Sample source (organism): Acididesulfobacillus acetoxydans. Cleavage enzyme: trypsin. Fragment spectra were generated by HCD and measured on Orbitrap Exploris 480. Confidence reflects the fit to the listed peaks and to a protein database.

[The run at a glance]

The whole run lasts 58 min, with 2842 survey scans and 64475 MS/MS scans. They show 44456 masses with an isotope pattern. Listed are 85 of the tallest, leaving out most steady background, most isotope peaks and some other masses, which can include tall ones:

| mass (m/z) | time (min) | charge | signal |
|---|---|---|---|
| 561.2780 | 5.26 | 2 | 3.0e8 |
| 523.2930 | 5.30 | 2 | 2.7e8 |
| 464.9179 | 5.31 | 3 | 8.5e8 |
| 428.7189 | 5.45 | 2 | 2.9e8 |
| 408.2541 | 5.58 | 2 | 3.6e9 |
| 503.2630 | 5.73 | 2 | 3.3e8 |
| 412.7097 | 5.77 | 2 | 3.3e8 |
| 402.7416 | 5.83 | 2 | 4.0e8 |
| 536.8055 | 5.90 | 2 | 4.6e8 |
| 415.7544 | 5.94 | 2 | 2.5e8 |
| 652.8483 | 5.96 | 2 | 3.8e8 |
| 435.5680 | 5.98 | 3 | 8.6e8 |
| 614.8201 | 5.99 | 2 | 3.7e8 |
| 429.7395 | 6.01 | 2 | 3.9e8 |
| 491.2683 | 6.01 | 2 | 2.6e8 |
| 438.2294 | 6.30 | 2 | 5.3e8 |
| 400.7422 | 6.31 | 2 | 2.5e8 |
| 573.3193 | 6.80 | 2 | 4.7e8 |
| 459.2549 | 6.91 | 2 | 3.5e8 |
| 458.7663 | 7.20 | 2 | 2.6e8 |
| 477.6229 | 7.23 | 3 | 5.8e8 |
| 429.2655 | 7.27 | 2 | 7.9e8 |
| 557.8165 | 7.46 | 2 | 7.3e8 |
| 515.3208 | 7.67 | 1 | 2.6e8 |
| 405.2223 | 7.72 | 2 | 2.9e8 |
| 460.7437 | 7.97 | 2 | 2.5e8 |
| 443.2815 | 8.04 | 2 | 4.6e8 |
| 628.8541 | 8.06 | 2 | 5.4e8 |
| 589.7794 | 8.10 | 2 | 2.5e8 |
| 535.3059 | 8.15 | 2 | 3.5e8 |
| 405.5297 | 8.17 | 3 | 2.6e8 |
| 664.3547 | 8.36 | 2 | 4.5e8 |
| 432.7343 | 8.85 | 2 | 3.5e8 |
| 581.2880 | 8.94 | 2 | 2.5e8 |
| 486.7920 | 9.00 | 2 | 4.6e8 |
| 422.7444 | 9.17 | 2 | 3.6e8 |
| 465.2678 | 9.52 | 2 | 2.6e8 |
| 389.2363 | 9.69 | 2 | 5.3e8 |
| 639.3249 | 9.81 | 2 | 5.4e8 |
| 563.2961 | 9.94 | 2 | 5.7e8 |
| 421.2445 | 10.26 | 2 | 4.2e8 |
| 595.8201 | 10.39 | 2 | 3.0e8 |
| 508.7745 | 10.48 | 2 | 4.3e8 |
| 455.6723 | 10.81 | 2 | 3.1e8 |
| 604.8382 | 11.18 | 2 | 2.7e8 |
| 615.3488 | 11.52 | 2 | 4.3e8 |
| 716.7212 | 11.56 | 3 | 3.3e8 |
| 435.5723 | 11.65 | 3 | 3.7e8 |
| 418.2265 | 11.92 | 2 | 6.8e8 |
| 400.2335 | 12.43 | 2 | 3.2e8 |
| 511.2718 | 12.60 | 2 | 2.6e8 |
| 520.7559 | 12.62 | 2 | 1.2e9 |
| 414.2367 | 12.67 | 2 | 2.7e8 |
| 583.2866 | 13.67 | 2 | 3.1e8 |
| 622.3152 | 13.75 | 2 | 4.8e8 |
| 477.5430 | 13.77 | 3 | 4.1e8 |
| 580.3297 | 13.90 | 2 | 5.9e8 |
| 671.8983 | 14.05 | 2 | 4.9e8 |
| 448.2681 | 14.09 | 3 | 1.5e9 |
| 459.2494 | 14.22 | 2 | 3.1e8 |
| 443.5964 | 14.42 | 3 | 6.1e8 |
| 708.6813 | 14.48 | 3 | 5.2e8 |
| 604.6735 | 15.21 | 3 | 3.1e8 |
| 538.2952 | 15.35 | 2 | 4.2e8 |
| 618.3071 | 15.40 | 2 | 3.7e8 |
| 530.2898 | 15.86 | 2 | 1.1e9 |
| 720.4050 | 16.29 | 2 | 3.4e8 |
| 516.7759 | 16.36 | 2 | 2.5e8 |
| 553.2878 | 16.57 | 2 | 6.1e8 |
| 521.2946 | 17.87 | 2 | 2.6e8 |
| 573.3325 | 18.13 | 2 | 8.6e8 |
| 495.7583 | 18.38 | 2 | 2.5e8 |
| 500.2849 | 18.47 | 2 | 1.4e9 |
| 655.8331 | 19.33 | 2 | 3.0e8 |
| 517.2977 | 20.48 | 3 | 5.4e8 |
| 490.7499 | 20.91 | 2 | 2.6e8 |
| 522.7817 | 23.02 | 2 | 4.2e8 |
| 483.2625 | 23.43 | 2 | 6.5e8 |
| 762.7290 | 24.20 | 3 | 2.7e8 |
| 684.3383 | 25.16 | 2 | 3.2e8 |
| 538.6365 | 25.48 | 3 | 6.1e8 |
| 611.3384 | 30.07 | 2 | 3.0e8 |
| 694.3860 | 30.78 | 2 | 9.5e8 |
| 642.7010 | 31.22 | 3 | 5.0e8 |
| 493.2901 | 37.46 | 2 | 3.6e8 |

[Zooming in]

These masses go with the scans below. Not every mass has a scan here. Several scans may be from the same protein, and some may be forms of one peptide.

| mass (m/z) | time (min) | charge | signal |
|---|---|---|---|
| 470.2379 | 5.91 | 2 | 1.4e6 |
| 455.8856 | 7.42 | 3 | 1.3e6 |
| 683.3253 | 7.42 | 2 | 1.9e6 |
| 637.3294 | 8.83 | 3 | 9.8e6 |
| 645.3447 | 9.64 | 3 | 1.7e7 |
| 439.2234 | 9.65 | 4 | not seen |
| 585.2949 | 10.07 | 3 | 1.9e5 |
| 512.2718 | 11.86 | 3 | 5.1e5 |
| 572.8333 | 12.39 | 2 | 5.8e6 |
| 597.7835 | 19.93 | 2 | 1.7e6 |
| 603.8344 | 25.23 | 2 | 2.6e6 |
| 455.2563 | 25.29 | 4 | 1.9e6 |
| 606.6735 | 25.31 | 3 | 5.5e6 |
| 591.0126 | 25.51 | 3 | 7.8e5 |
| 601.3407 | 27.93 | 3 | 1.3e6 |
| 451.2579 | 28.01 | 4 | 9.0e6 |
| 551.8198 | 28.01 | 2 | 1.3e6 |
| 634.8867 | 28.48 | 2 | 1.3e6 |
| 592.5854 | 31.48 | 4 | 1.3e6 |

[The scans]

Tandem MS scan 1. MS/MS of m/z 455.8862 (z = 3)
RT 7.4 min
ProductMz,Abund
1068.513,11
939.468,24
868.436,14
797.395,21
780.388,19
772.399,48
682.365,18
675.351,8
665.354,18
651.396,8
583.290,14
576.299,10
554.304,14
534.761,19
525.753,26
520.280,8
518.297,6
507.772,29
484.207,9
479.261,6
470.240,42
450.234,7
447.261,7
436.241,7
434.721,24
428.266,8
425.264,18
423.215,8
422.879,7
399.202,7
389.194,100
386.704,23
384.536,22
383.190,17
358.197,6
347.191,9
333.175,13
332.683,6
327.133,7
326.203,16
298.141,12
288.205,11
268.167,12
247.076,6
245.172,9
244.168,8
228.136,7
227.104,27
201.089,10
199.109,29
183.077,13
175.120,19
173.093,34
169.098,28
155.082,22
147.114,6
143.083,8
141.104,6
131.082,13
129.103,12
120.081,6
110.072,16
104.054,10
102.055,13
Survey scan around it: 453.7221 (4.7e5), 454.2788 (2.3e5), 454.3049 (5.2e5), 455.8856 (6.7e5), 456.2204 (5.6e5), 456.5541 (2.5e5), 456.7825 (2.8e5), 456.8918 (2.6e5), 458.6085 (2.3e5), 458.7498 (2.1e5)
Fragment assignments: a(1) = 102.055 | H immonium = 110.072 | a(2) = 173.093 | y(1) = 175.120 | b(2)-18 = 183.077 | b(2) = 201.089 | y(2) = 288.205 | b(3) = 298.141 | y(5)-18^2+ = 332.683 | y(5)-17^2+ = 333.175 | y(10)^3+ = 389.194 | y(6)^2+ = 399.202 | y(3) = 425.264 | y(7)^2+ = 434.721 | y(8)^2+ = 470.240 | internal PEAAD = 484.207 | y(9)-18^2+ = 525.753 | y(9)^2+ = 534.761 | y(4) = 554.304 | y(10)^2+ = 583.290 | y(5) = 682.365 | y(6) = 797.395 | y(7) = 868.436 | y(8) = 939.468 | y(9) = 1068.513
Best match: EAPEAADQEHLR (confidence 99%)

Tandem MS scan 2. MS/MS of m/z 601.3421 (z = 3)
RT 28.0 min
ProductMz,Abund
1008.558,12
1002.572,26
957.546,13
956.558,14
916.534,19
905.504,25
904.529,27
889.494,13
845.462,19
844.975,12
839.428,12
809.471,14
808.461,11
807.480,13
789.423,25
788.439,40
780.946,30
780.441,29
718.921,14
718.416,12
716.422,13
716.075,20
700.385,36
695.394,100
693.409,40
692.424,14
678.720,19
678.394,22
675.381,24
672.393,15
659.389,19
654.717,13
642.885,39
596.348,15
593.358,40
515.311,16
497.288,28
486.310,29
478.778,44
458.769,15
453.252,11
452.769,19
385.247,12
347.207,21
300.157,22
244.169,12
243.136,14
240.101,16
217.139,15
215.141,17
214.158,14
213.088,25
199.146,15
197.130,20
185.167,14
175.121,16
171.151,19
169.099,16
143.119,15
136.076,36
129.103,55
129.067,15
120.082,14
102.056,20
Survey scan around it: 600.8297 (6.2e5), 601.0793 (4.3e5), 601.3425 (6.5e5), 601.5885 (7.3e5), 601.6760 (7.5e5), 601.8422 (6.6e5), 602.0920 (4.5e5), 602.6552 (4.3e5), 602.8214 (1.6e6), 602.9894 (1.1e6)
Fragment assignments: E immonium = 102.056 | y(1)-18 = 129.103 | Y immonium = 136.076 | y(7)^2+ = 452.769 | b(6) = 700.385 | y(6) = 807.480 | y(7) = 904.529
Best match: MRIEGIPTPYLDRLK (confidence 60%)

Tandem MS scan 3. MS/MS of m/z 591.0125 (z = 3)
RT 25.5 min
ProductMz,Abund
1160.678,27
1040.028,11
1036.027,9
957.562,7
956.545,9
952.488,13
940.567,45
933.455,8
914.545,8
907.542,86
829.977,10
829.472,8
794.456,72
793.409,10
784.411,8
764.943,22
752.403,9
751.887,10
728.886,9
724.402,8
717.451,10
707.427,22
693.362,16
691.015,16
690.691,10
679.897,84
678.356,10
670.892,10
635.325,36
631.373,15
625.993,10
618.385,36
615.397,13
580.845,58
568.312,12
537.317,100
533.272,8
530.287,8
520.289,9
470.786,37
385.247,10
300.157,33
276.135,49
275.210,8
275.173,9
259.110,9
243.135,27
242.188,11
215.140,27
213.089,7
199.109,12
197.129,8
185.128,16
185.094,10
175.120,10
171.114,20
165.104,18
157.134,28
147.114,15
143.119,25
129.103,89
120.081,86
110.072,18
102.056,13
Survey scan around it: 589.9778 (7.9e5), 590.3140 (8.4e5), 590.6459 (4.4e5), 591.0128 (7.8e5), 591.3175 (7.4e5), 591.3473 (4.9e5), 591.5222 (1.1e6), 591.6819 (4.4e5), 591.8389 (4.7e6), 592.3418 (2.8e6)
Fragment assignments: E immonium = 102.056 | y(1)-18 = 129.103 | y(1) = 147.114 | a(2) = 215.140 | b(2) = 243.135 | y(3) = 275.173 | b(3) = 300.157 | y(10)^2+ = 580.845 | y(11)^2+ = 631.373 | y(12)-18^2+ = 670.892 | y(12)^2+ = 679.897 | y(14)^2+ = 764.943 | y(15)^2+ = 829.472 | y(15)^2+ isotope = 829.977 | y(10) = 1160.678
Best match: IEGIPTPYLDRLKGAK (confidence 99%)
Looks chimeric with: FQLSGIPPAPR, charge 2, m/z 591.84; its peaks: y(1) = 175.120 | b(2) = 276.135 | b(5) = 533.272 | y(5) = 537.317 | y(7) = 707.427 | y(8) = 794.456 | y(9) = 907.542

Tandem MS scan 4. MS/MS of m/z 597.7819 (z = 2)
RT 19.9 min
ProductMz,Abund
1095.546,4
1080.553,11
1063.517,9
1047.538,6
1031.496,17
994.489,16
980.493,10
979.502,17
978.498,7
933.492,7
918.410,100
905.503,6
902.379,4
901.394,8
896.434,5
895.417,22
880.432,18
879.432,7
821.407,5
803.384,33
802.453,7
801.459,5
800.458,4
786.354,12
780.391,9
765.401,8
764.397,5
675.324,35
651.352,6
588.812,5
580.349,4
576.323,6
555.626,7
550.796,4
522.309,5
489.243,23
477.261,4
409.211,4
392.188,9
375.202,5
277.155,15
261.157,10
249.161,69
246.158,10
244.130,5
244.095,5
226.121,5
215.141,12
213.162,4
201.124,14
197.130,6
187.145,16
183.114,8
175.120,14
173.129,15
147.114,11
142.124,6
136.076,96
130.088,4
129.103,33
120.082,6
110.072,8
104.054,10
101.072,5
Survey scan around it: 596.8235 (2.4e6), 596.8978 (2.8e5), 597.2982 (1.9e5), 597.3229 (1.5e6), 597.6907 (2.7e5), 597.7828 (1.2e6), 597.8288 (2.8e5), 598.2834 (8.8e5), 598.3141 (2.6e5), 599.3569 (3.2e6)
Fragment assignments: Q immonium = 101.072 | Y immonium = 136.076 | y(1) = 175.120 | internal DQ = 244.095 | y(2) = 246.158 | a(2) = 249.161 | b(2) = 277.155 | y(3) = 375.202 | b(3) = 392.188 | y(4) = 489.243 | y(5) = 675.324 | y(6)-17 = 786.354 | y(6) = 803.384 | y(7)-17 = 901.394 | y(7) = 918.410 | y(8) = 1031.496
Best match: YLDQWNEAR (confidence 99%)

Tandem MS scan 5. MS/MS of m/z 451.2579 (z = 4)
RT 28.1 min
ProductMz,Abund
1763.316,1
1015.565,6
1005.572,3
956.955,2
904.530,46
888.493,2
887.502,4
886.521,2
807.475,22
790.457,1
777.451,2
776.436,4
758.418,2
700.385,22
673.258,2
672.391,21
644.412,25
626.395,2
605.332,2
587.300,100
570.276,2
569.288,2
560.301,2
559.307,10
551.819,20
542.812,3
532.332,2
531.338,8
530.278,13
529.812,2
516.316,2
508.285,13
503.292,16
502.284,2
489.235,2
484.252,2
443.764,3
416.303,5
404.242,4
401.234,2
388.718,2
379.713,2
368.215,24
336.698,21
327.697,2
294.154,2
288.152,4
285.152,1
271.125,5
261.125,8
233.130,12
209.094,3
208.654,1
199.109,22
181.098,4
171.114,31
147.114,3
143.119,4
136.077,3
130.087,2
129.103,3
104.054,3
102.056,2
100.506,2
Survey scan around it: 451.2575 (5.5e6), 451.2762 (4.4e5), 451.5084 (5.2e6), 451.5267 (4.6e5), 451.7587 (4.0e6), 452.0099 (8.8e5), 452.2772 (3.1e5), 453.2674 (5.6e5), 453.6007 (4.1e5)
Fragment assignments: E immonium = 102.056 | M immonium = 104.054 | y(1)-18 = 129.103 | y(1)-17 = 130.087 | Y immonium = 136.077 | internal GI-28 = 143.119 | y(1) = 147.114 | internal GI = 171.114 | internal PT-18 = 181.098 | internal PT = 199.109 | y(3)^2+ = 208.654 | internal PY-28 = 233.130 | internal PY = 261.125 | b(2)-17 = 271.125 | b(5)-18^2+ = 285.152 | b(2) = 288.152 | b(5)^2+ = 294.154 | y(9)^3+ = 368.215 | b(3) = 401.234 | y(6)^2+ = 404.242 | y(3) = 416.303 | y(7)-18^2+ = 443.764 | internal PYLD = 489.235 | a(4) = 502.284 | y(8)^2+ = 503.292 | b(4) = 530.278 | y(9)-18^2+ = 542.812 | y(9)^2+ = 551.819 | a(5) = 559.307 | b(5)-18 = 569.288 | b(5)-17 = 570.276 | b(5) = 587.300 | y(5) = 644.412 | a(6) = 672.391 | b(6) = 700.385 | internal PYLDRL = 758.418 | y(6)-17 = 790.457 | y(6) = 807.475 | y(7)-18 = 886.521 | y(7)-17 = 887.502 | y(7) = 904.530 | y(8) = 1005.572
Best match: MRIEGIPTPYLDRLK (confidence 99%)

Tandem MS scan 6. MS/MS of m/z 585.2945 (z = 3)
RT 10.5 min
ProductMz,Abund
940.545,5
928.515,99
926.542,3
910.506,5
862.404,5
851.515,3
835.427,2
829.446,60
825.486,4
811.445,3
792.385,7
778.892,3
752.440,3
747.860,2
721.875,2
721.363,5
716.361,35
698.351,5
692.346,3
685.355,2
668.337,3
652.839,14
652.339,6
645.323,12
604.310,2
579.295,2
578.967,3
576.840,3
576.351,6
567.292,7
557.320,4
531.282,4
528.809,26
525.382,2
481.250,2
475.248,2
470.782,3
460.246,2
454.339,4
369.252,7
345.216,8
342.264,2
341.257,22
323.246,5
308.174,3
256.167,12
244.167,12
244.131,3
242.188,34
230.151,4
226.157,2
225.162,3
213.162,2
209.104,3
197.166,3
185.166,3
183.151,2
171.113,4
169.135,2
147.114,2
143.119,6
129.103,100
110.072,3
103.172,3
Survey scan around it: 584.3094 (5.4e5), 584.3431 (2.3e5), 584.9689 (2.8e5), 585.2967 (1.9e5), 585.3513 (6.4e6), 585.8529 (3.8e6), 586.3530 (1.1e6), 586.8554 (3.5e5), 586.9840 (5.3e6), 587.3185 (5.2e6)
Fragment assignments: H immonium = 110.072 | a(2) = 143.119 | b(2) = 171.113 | p-18^3+ = 579.295 | y(10)-18^2+ = 604.310 | y(12)^2+ = 692.346 | y(6) = 698.351 | y(13)-18^2+ = 747.860 | y(14)^2+ = 792.385 | y(7) = 835.427
Best match: AVAEGTYQVHSHDIAR (confidence 90%)
Looks chimeric with: LKVLANADTPK, charge 2, m/z 585.35; its peaks: y(1) = 147.114 | b(2) = 242.188 | y(2) = 244.167 | b(3) = 341.257 | y(3) = 345.216 | b(4) = 454.339 | y(5) = 531.282 | y(6) = 645.323 | y(7) = 716.361 | b(8) = 825.486 | y(8) = 829.446 | y(9) = 928.515

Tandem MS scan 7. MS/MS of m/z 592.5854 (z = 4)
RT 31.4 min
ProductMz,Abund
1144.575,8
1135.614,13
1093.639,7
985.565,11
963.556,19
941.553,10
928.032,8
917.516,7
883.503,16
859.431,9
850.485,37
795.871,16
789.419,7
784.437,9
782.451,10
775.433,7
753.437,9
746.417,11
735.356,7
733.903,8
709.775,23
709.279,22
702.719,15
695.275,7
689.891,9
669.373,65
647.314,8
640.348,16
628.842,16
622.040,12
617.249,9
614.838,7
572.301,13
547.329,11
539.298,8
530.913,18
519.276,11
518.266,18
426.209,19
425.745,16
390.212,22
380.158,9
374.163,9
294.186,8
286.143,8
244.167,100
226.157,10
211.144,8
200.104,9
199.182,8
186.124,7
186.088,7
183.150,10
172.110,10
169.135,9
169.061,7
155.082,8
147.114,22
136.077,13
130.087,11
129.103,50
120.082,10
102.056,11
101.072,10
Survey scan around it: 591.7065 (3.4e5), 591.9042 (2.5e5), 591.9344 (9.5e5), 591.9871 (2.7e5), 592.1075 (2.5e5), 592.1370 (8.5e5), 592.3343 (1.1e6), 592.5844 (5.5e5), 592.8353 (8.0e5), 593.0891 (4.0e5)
Fragment assignments: a(1) = 101.072 | y(1)-18 = 129.103 | y(1)-17 = 130.087 | Y immonium = 136.077 | y(1) = 147.114 | a(2) = 172.110 | b(2) = 200.104 | y(2)-18 = 226.157 | y(2) = 244.167 | internal LGD = 286.143 | internal PGRD = 426.209 | y(10)^2+ = 547.329 | b(12)-18^2+ = 572.301 | b(13)-18^2+ = 628.842 | y(6) = 669.373 | y(13)^2+ = 689.891 | b(15)-18^2+ = 733.903 | y(7) = 782.451 | b(16)-18^2+ = 784.437 | b(9)-17 = 859.431 | y(8) = 883.503 | y(10) = 1093.639 | b(12)-17 = 1144.575
Best match: QAASGYGKLLGDLPLTLPGRDPK (confidence 90%)

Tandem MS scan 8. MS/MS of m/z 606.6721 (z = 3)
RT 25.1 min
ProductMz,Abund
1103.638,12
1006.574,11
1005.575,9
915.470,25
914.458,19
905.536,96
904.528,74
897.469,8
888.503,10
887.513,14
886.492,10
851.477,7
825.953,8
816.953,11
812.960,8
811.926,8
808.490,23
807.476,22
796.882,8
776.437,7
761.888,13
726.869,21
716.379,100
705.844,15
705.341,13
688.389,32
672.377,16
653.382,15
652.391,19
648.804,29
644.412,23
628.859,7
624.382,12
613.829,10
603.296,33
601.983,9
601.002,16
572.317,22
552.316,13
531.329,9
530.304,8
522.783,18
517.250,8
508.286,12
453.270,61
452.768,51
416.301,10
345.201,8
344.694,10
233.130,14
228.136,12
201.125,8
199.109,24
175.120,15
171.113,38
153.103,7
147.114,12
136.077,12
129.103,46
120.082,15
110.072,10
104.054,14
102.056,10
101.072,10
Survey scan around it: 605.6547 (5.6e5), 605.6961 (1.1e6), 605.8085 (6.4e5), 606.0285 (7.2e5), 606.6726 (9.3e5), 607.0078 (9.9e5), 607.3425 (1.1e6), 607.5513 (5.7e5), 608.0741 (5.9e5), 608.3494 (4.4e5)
Compared with scan 5, the neutral mass is about 15.99 Da heavier. Recurring here: scan 5's y(1), y(3), y(5), y(6), y(7) and y(8). Moved by the same mass: that scan's b(5) to 603.296, b(6) to 716.379.
Fragment assignments: E immonium = 102.056 | M immonium = 104.054 | y(1)-18 = 129.103 | Y immonium = 136.077 | y(1) = 147.114 | y(3) = 416.301 | y(7)^2+ = 452.768 | y(4) = 531.329 | p-17^3+ = 601.002 | b(5) = 603.296 | y(5) = 644.412 | a(6) = 688.389 | b(6) = 716.379 | y(6) = 807.476 | y(7) = 904.528 | y(8) = 1005.575 | y(8) isotope = 1006.574
Best match: M[+15.9949]RIEGIPTPYLDRLK (confidence 99%)

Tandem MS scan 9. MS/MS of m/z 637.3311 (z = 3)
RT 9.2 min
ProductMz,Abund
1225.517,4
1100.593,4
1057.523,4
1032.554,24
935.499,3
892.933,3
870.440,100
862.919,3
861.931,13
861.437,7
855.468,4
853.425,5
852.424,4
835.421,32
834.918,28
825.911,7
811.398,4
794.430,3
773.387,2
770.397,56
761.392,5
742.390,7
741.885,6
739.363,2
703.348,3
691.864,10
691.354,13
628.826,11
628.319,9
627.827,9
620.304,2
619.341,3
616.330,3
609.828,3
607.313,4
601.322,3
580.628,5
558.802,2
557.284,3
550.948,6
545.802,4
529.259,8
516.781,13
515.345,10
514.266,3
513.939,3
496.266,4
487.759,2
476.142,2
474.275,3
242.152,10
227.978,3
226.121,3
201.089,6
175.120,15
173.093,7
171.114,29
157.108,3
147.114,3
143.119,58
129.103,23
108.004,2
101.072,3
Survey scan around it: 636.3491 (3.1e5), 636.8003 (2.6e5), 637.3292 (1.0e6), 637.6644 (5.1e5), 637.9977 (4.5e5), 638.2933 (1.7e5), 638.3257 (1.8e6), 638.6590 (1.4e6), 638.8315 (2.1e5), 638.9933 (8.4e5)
Relative to scan 6, the neutral mass is about 156.11 Da heavier. Shared peaks include that scan's b(2). Shifted by that mass, divided by the ion's charge: that scan's y(12)^2+ to 770.397 (y(13)^2+ here), y(14)^2+ to 870.440 (y(15)^2+ here).
Fragment assignments: Q immonium = 101.072 | a(2) = 143.119 | y(1)-18 = 157.108 | b(2) = 171.114 | internal AE-28 = 173.093 | y(1) = 175.120 | internal AE = 201.089 | b(3) = 242.152 | y(8)^2+ = 496.266 | y(4) = 515.345 | b(6) = 529.259 | y(9)^2+ = 545.802 | y(15)^3+ = 580.628 | y(10)-17^2+ = 601.322 | y(10)^2+ = 609.828 | y(11)^2+ = 691.354 | y(12)^2+ = 741.885 | y(12)^2+ isotope = 742.390 | y(13)-18^2+ = 761.392 | y(13)^2+ = 770.397 | y(14)-18^2+ = 825.911 | y(14)^2+ = 834.918 | y(14)^2+ isotope = 835.421 | y(15)-18^2+ = 861.437 | y(15)-17^2+ = 861.931 | y(15)^2+ = 870.440
Best match: AVAEGTYQVHSHDIARR (confidence 99%)

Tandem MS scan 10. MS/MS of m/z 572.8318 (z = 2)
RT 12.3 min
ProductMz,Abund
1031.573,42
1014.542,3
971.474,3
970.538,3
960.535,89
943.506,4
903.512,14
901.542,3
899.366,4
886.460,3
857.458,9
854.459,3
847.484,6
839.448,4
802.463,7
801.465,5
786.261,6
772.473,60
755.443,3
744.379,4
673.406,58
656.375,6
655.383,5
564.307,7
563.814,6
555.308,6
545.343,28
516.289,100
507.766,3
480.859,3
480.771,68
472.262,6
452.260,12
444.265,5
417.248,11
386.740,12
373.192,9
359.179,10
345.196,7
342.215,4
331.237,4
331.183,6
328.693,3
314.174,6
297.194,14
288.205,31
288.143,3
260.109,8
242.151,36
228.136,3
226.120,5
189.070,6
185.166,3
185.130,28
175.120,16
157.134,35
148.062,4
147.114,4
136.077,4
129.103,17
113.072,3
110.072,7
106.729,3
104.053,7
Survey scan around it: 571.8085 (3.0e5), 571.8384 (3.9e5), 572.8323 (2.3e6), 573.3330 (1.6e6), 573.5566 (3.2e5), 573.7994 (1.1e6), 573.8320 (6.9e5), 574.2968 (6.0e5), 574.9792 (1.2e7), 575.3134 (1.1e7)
Fragment assignments: M immonium = 104.053 | a(2) = 157.134 | y(1) = 175.120 | b(2) = 185.130 | internal GM = 189.070 | internal VQ = 228.136 | b(3) = 242.151 | internal AGM = 260.109 | y(2) = 288.205 | y(5)-17^2+ = 328.693 | a(4) = 345.196 | internal MVQ = 359.179 | b(4) = 373.192 | y(6)^2+ = 386.740 | y(3) = 417.248 | a(5) = 444.265 | y(7)^2+ = 452.260 | b(5) = 472.262 | y(8)^2+ = 480.771 | y(9)^2+ = 516.289 | y(4) = 545.343 | y(5)-17 = 656.375 | y(5) = 673.406 | y(6)-17 = 755.443 | y(6) = 772.473 | b(8)-18 = 839.448 | b(8) = 857.458 | y(7) = 903.512 | y(8)-17 = 943.506 | y(8) = 960.535 | b(9) = 970.538 | y(9)-17 = 1014.542 | y(9) = 1031.573
Best match: IAGMVQKELR (confidence 99%)

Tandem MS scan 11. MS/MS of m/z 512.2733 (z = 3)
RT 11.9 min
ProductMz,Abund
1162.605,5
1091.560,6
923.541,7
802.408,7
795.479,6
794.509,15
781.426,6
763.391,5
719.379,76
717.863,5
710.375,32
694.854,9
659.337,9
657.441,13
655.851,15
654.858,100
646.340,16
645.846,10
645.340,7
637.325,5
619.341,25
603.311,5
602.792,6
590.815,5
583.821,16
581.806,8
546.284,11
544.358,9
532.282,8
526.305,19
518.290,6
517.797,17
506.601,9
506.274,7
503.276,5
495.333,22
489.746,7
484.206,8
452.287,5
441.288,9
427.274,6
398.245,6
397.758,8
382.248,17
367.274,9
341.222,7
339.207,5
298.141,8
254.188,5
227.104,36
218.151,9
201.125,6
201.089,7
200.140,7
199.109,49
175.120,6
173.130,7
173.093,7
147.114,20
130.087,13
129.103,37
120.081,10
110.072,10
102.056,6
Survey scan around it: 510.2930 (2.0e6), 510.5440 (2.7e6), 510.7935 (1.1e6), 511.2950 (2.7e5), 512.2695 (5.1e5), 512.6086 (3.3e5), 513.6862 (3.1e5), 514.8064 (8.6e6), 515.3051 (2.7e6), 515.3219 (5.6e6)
Fragment assignments: E immonium = 102.056 | H immonium = 110.072 | y(1)-18 = 129.103 | y(1)-17 = 130.087 | y(1) = 147.114 | internal EA-28 = 173.093 | a(2) = 199.109 | y(2)-18 = 200.140 | internal EA = 201.089 | y(2)-17 = 201.125 | y(2) = 218.151 | b(2) = 227.104 | b(3) = 298.141 | y(7)^2+ = 397.758 | b(5) = 484.206 | p-18^3+ = 506.274 | p-17^3+ = 506.601 | y(9)-17^2+ = 517.797 | y(9)^2+ = 526.305 | y(5) = 544.358 | y(10)^2+ = 583.821 | b(11)^2+ = 602.792 | y(11)^2+ = 619.341 | y(12)-17^2+ = 646.340 | y(12)^2+ = 654.858 | y(6) = 657.441 | b(12)^2+ = 659.337 | b(13)^2+ = 694.854 | y(13)-18^2+ = 710.375 | y(13)^2+ = 719.379 | y(7) = 794.509 | y(8) = 923.541
Best match: PEAADQEHLRGLAK (confidence 99%)

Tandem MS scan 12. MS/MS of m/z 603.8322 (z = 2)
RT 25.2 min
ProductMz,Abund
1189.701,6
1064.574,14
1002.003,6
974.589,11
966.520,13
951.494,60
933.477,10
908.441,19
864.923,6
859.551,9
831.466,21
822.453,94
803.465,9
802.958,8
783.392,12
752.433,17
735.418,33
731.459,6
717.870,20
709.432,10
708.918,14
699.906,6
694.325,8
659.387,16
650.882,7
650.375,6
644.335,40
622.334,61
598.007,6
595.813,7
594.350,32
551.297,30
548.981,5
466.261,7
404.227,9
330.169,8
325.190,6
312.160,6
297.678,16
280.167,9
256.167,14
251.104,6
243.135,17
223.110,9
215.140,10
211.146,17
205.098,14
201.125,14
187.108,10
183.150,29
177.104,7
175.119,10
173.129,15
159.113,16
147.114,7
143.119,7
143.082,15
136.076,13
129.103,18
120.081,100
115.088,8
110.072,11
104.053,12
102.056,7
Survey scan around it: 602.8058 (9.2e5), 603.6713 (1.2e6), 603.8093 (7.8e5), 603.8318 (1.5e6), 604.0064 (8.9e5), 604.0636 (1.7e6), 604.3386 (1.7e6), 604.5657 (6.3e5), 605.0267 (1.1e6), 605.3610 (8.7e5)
Fragment assignments: E immonium = 102.056 | a(2) = 115.088 | F immonium = 120.081 | b(2) = 143.082 | internal SL-28 = 173.129 | y(1) = 175.119 | internal SL = 201.125 | internal LE-28 = 215.140 | internal LE = 243.135 | b(3) = 256.167 | internal LES = 330.169 | y(3) = 404.227 | y(4) = 551.297 | y(5) = 622.334 | y(6) = 735.418 | y(7) = 822.453 | y(8)-18 = 933.477 | y(8) = 951.494 | y(9) = 1064.574
Best match: AALESLAFQTR (confidence 99%)

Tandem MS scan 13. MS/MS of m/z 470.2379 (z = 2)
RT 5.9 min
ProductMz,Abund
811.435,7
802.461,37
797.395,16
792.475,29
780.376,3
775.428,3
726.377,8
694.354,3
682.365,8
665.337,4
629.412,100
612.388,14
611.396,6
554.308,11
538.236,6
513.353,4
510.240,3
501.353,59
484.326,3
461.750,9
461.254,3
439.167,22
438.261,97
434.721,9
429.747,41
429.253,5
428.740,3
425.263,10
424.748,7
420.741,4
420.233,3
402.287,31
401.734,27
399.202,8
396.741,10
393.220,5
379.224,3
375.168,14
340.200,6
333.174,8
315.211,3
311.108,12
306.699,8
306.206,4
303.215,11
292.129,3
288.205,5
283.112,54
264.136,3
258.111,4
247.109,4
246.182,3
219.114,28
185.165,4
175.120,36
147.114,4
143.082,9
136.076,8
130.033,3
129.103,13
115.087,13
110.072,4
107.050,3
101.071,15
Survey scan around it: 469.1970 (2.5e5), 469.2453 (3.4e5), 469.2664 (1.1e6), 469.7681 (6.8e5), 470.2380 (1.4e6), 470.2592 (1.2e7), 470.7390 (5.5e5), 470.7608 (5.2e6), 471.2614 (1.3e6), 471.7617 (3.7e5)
Relative to scan 1, this peptide measures about 426.18 Da lighter. The peaks in common include scan 1's y(1), y(2), y(3), y(4), y(5), y(6), y(6)^2+ and y(7)^2+.
Fragment assignments: Q immonium = 101.071 | H immonium = 110.072 | a(2) = 115.087 | b(2) = 143.082 | y(1) = 175.120 | b(3) = 258.111 | y(2) = 288.205 | y(5)-17^2+ = 333.174 | y(6)^2+ = 399.202 | y(3) = 425.263 | y(7)^2+ = 434.721 | y(4) = 554.308 | y(5)-17 = 665.337 | y(5) = 682.365 | y(6)-17 = 780.376 | y(6) = 797.395
Best match: AADQEHLR (confidence 99%)

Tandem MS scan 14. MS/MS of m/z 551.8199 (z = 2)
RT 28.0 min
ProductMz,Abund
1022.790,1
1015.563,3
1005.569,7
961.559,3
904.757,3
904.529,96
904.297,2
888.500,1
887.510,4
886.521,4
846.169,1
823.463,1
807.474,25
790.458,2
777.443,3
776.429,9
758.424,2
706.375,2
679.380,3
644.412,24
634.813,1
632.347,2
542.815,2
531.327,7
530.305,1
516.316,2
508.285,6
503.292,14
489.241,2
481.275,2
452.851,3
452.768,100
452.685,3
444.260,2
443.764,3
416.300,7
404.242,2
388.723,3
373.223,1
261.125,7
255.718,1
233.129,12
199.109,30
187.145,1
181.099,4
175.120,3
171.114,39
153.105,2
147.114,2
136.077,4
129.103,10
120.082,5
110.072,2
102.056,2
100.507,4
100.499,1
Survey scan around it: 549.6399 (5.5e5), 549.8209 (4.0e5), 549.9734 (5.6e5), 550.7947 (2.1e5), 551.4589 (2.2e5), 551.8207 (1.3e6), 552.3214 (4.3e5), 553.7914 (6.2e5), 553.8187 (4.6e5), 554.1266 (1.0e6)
Compared with scan 5, the neutral mass is about 699.38 Da lighter. The two peak together, so the shorter may have broken off the longer in the ion source. Recurring here: that scan's y(1), y(3), y(5), y(6), y(6)^2+, y(7), y(8) and y(8)^2+.
Fragment assignments: y(1)-18 = 129.103 | Y immonium = 136.077 | y(1) = 147.114 | a(2) = 171.114 | b(2)-18 = 181.099 | b(2) = 199.109 | internal PY-28 = 233.129 | internal PY = 261.125 | y(6)^2+ = 404.242 | y(3) = 416.300 | y(7)-18^2+ = 443.764 | y(7)^2+ = 452.768 | y(8)^2+ = 503.292 | y(4) = 531.327 | p-18^2+ = 542.815 | y(5) = 644.412 | internal PYLDRL = 758.424 | y(6) = 807.474 | y(7)-18 = 886.521 | y(7)-17 = 887.510 | y(7) = 904.529 | y(8) = 1005.569
Best match: PTPYLDRLK (confidence 99%)

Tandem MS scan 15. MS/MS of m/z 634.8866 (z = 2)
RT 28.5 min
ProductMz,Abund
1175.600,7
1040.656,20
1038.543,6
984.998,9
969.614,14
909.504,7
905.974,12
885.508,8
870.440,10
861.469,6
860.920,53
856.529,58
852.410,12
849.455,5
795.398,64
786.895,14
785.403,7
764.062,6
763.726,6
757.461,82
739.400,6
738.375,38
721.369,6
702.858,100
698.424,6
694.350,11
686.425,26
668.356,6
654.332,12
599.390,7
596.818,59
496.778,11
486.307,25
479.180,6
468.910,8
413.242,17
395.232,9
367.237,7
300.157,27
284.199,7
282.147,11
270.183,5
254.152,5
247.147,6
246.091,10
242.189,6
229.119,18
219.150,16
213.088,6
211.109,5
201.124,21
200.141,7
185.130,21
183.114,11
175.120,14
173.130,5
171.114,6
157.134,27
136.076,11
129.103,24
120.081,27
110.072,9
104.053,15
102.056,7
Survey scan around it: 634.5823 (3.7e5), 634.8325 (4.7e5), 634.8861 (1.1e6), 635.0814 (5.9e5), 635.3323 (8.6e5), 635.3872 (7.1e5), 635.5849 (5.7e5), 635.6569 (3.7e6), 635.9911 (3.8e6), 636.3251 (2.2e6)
Fragment assignments: a(1) = 102.056 | y(1) = 175.120 | a(2) = 201.124 | b(2)-18 = 211.109 | b(2) = 229.119 | b(3)-18 = 282.147 | internal VAL = 284.199 | b(3) = 300.157 | b(4)-18 = 395.232 | b(4) = 413.242 | y(4) = 486.307 | y(5) = 599.390 | y(6) = 686.425 | y(7) = 757.461 | y(8) = 856.529 | y(9) = 969.614 | y(10) = 1040.656
Best match: EVALVASIPITR (confidence 99%)
Looks chimeric with: QVEVLSAAGLEHQHEGLASMFKR, charge 4, m/z 635.08; its peaks: y(5) = 668.356 | y(6) = 739.400 | y(8) = 909.504 | y(9) = 1038.543 | y(10) = 1175.600

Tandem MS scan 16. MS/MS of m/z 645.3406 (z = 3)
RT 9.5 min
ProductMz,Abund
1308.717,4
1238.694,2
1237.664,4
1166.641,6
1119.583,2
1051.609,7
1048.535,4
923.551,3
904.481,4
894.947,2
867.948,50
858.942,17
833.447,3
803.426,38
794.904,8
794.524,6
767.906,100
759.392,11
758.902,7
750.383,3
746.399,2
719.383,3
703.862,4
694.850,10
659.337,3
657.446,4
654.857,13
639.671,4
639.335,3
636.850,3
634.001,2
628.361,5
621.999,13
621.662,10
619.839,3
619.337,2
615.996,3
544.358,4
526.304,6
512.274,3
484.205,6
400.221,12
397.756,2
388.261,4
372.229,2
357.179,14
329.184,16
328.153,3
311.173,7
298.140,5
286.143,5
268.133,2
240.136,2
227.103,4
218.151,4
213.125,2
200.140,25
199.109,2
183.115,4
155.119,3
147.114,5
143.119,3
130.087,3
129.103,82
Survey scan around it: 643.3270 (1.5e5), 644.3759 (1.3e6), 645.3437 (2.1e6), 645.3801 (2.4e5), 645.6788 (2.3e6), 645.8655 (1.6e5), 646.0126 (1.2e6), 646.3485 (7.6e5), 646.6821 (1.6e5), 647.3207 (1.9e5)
Compared with scan 11, the neutral mass is about 399.20 Da heavier. Recurring here: that scan's y(5), y(6), y(7)^2+, y(8), y(9)^2+, y(11)^2+, y(12)^2+ and y(13)^2+. Moved by the same mass, divided by the ion's charge: that scan's b(12)^2+ to 858.942 (b(16)^2+ here).
Fragment assignments: y(1)-18 = 129.103 | y(1)-17 = 130.087 | y(1) = 147.114 | b(2)-17 = 183.115 | internal PE-28 = 199.109 | b(2) = 200.140 | y(2) = 218.151 | internal PE = 227.103 | b(5)-18^2+ = 240.136 | internal EAP = 298.140 | b(3)-18 = 311.173 | b(3) = 329.184 | a(4) = 372.229 | y(4) = 388.261 | y(7)^2+ = 397.756 | b(4) = 400.221 | internal PEAAD = 484.205 | y(9)^2+ = 526.304 | y(5) = 544.358 | y(11)^2+ = 619.337 | y(11)^2+ isotope = 619.839 | y(17)^3+ = 621.662 | y(17)^3+ isotope = 621.999 | p-18^3+ = 639.335 | p-17^3+ = 639.671 | y(12)^2+ = 654.857 | y(6) = 657.446 | y(13)^2+ = 719.383 | b(8)-18 = 750.383 | y(14)-18^2+ = 758.902 | y(14)-17^2+ = 759.392 | y(14)^2+ = 767.906 | y(15)-17^2+ = 794.904 | y(15)^2+ = 803.426 | b(16)^2+ = 858.942 | y(16)^2+ = 867.948 | y(8) = 923.551 | y(9) = 1051.609 | y(10) = 1166.641 | y(11) = 1237.664 | y(12) = 1308.717
Best match: AKEAPEAADQEHLRGLAK (confidence 90%)

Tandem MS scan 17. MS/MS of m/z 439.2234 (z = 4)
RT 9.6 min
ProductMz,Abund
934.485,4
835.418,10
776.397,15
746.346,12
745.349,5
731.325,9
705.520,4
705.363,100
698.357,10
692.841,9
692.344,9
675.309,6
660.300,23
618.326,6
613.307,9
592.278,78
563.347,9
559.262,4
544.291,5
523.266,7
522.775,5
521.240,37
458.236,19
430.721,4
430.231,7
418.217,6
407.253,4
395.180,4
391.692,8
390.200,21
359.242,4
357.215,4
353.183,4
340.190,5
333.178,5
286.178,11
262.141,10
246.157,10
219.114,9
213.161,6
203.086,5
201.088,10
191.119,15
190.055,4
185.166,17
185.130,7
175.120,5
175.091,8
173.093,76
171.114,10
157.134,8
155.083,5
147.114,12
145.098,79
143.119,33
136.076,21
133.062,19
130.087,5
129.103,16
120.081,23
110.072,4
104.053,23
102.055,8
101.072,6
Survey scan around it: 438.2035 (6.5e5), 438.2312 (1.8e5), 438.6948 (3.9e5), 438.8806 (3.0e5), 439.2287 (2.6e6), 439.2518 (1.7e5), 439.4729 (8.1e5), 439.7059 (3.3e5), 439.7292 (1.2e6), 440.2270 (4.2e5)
Same neutral mass as scan 6, at another charge. The peaks in common include that scan's b(2), y(6), y(7) and y(12)^2+.
Fragment assignments: Q immonium = 101.072 | E immonium = 102.055 | H immonium = 110.072 | Y immonium = 136.076 | a(2) = 143.119 | b(2) = 171.114 | y(1) = 175.120 | y(2) = 246.157 | b(4)-18 = 353.183 | y(3) = 359.242 | y(7)^2+ = 418.217 | y(9)-18^2+ = 522.775 | y(9)-17^2+ = 523.266 | y(10)^2+ = 613.307 | y(12)^2+ = 692.344 | y(12)^2+ isotope = 692.841 | y(6) = 698.357 | b(14)-17^2+ = 746.346 | y(7) = 835.418 | y(8) = 934.485
Best match: AVAEGTYQVHSHDIAR (confidence 99%)
Looks chimeric with: TALAMGADK, charge 2, m/z 439.23; its peaks: y(1) = 147.114 | b(2) = 173.093 | y(2) = 262.141 | b(3) = 286.178 | y(3) = 333.178 | b(4) = 357.215 | y(4) = 390.200 | y(5) = 521.240 | y(6) = 592.278 | y(7) = 705.363 | y(8) = 776.397

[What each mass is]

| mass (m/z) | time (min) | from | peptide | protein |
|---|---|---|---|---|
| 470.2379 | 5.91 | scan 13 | AADQEHLR | Anti-sigma-28 factor, FlgM (A0A8S0X1K0) |
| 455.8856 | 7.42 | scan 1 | EAPEAADQEHLR | Anti-sigma-28 factor, FlgM (A0A8S0X1K0) |
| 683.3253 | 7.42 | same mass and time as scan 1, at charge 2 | EAPEAADQEHLR | Anti-sigma-28 factor, FlgM (A0A8S0X1K0) |
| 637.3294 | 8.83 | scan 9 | AVAEGTYQVHSHDIARR | Anti-sigma-28 factor, FlgM (A0A8S0X1K0) |
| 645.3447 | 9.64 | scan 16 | AKEAPEAADQEHLRGLAK | Anti-sigma-28 factor, FlgM (A0A8S0X1K0) |
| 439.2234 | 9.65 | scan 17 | AVAEGTYQVHSHDIAR | Anti-sigma-28 factor, FlgM (A0A8S0X1K0) |
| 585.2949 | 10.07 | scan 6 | AVAEGTYQVHSHDIAR | Anti-sigma-28 factor, FlgM (A0A8S0X1K0) |
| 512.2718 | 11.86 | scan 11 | PEAADQEHLRGLAK | Anti-sigma-28 factor, FlgM (A0A8S0X1K0) |
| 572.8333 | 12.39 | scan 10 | IAGMVQKELR | glpK |
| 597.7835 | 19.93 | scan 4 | YLDQWNEAR | DegT/DnrJ/EryC1/StrS aminotransferase family (A0A8S0VVJ4) |
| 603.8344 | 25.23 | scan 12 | AALESLAFQTR | glpK |
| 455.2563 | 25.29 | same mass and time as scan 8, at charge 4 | M[+15.9949]RIEGIPTPYLDRLK | Anti-sigma-28 factor, FlgM (A0A8S0X1K0) |
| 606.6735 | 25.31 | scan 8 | M[+15.9949]RIEGIPTPYLDRLK | Anti-sigma-28 factor, FlgM (A0A8S0X1K0) |
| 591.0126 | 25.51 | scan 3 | IEGIPTPYLDRLKGAK | Anti-sigma-28 factor, FlgM (A0A8S0X1K0) |
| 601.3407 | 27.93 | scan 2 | MRIEGIPTPYLDRLK (uncertain) | Anti-sigma-28 factor, FlgM (A0A8S0X1K0), if the peptide is right |
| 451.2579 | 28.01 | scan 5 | MRIEGIPTPYLDRLK | Anti-sigma-28 factor, FlgM (A0A8S0X1K0) |
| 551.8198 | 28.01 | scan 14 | PTPYLDRLK | Anti-sigma-28 factor, FlgM (A0A8S0X1K0) |
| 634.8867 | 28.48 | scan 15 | EVALVASIPITR | minE |
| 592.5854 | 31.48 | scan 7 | QAASGYGKLLGDLPLTLPGRDPK | DegT/DnrJ/EryC1/StrS aminotransferase family (A0A8S0VVJ4) |

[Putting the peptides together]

- Scans 1, 3, 5, 6, 8, 9, 11, 13, 14, 16 and 17: 9 peptides of Anti-sigma-28 factor, FlgM (DEACI_2047, A0A8S0X1K0). These scans cover residues 1-18 and 50-84 of its 88 residues. Scan 2 may belong here too.
- Scans 4 and 7: 2 peptides of DegT/DnrJ/EryC1/StrS aminotransferase family (DEACI_0259, A0A8S0VVJ4). These scans cover residues 245-253 and 255-277 of its 366 residues.
- Scans 10 and 12: 2 peptides of Glycerol kinase (glpK, A0A8S0WKX7). These scans cover residues 27-36 and 378-388 of its 501 residues.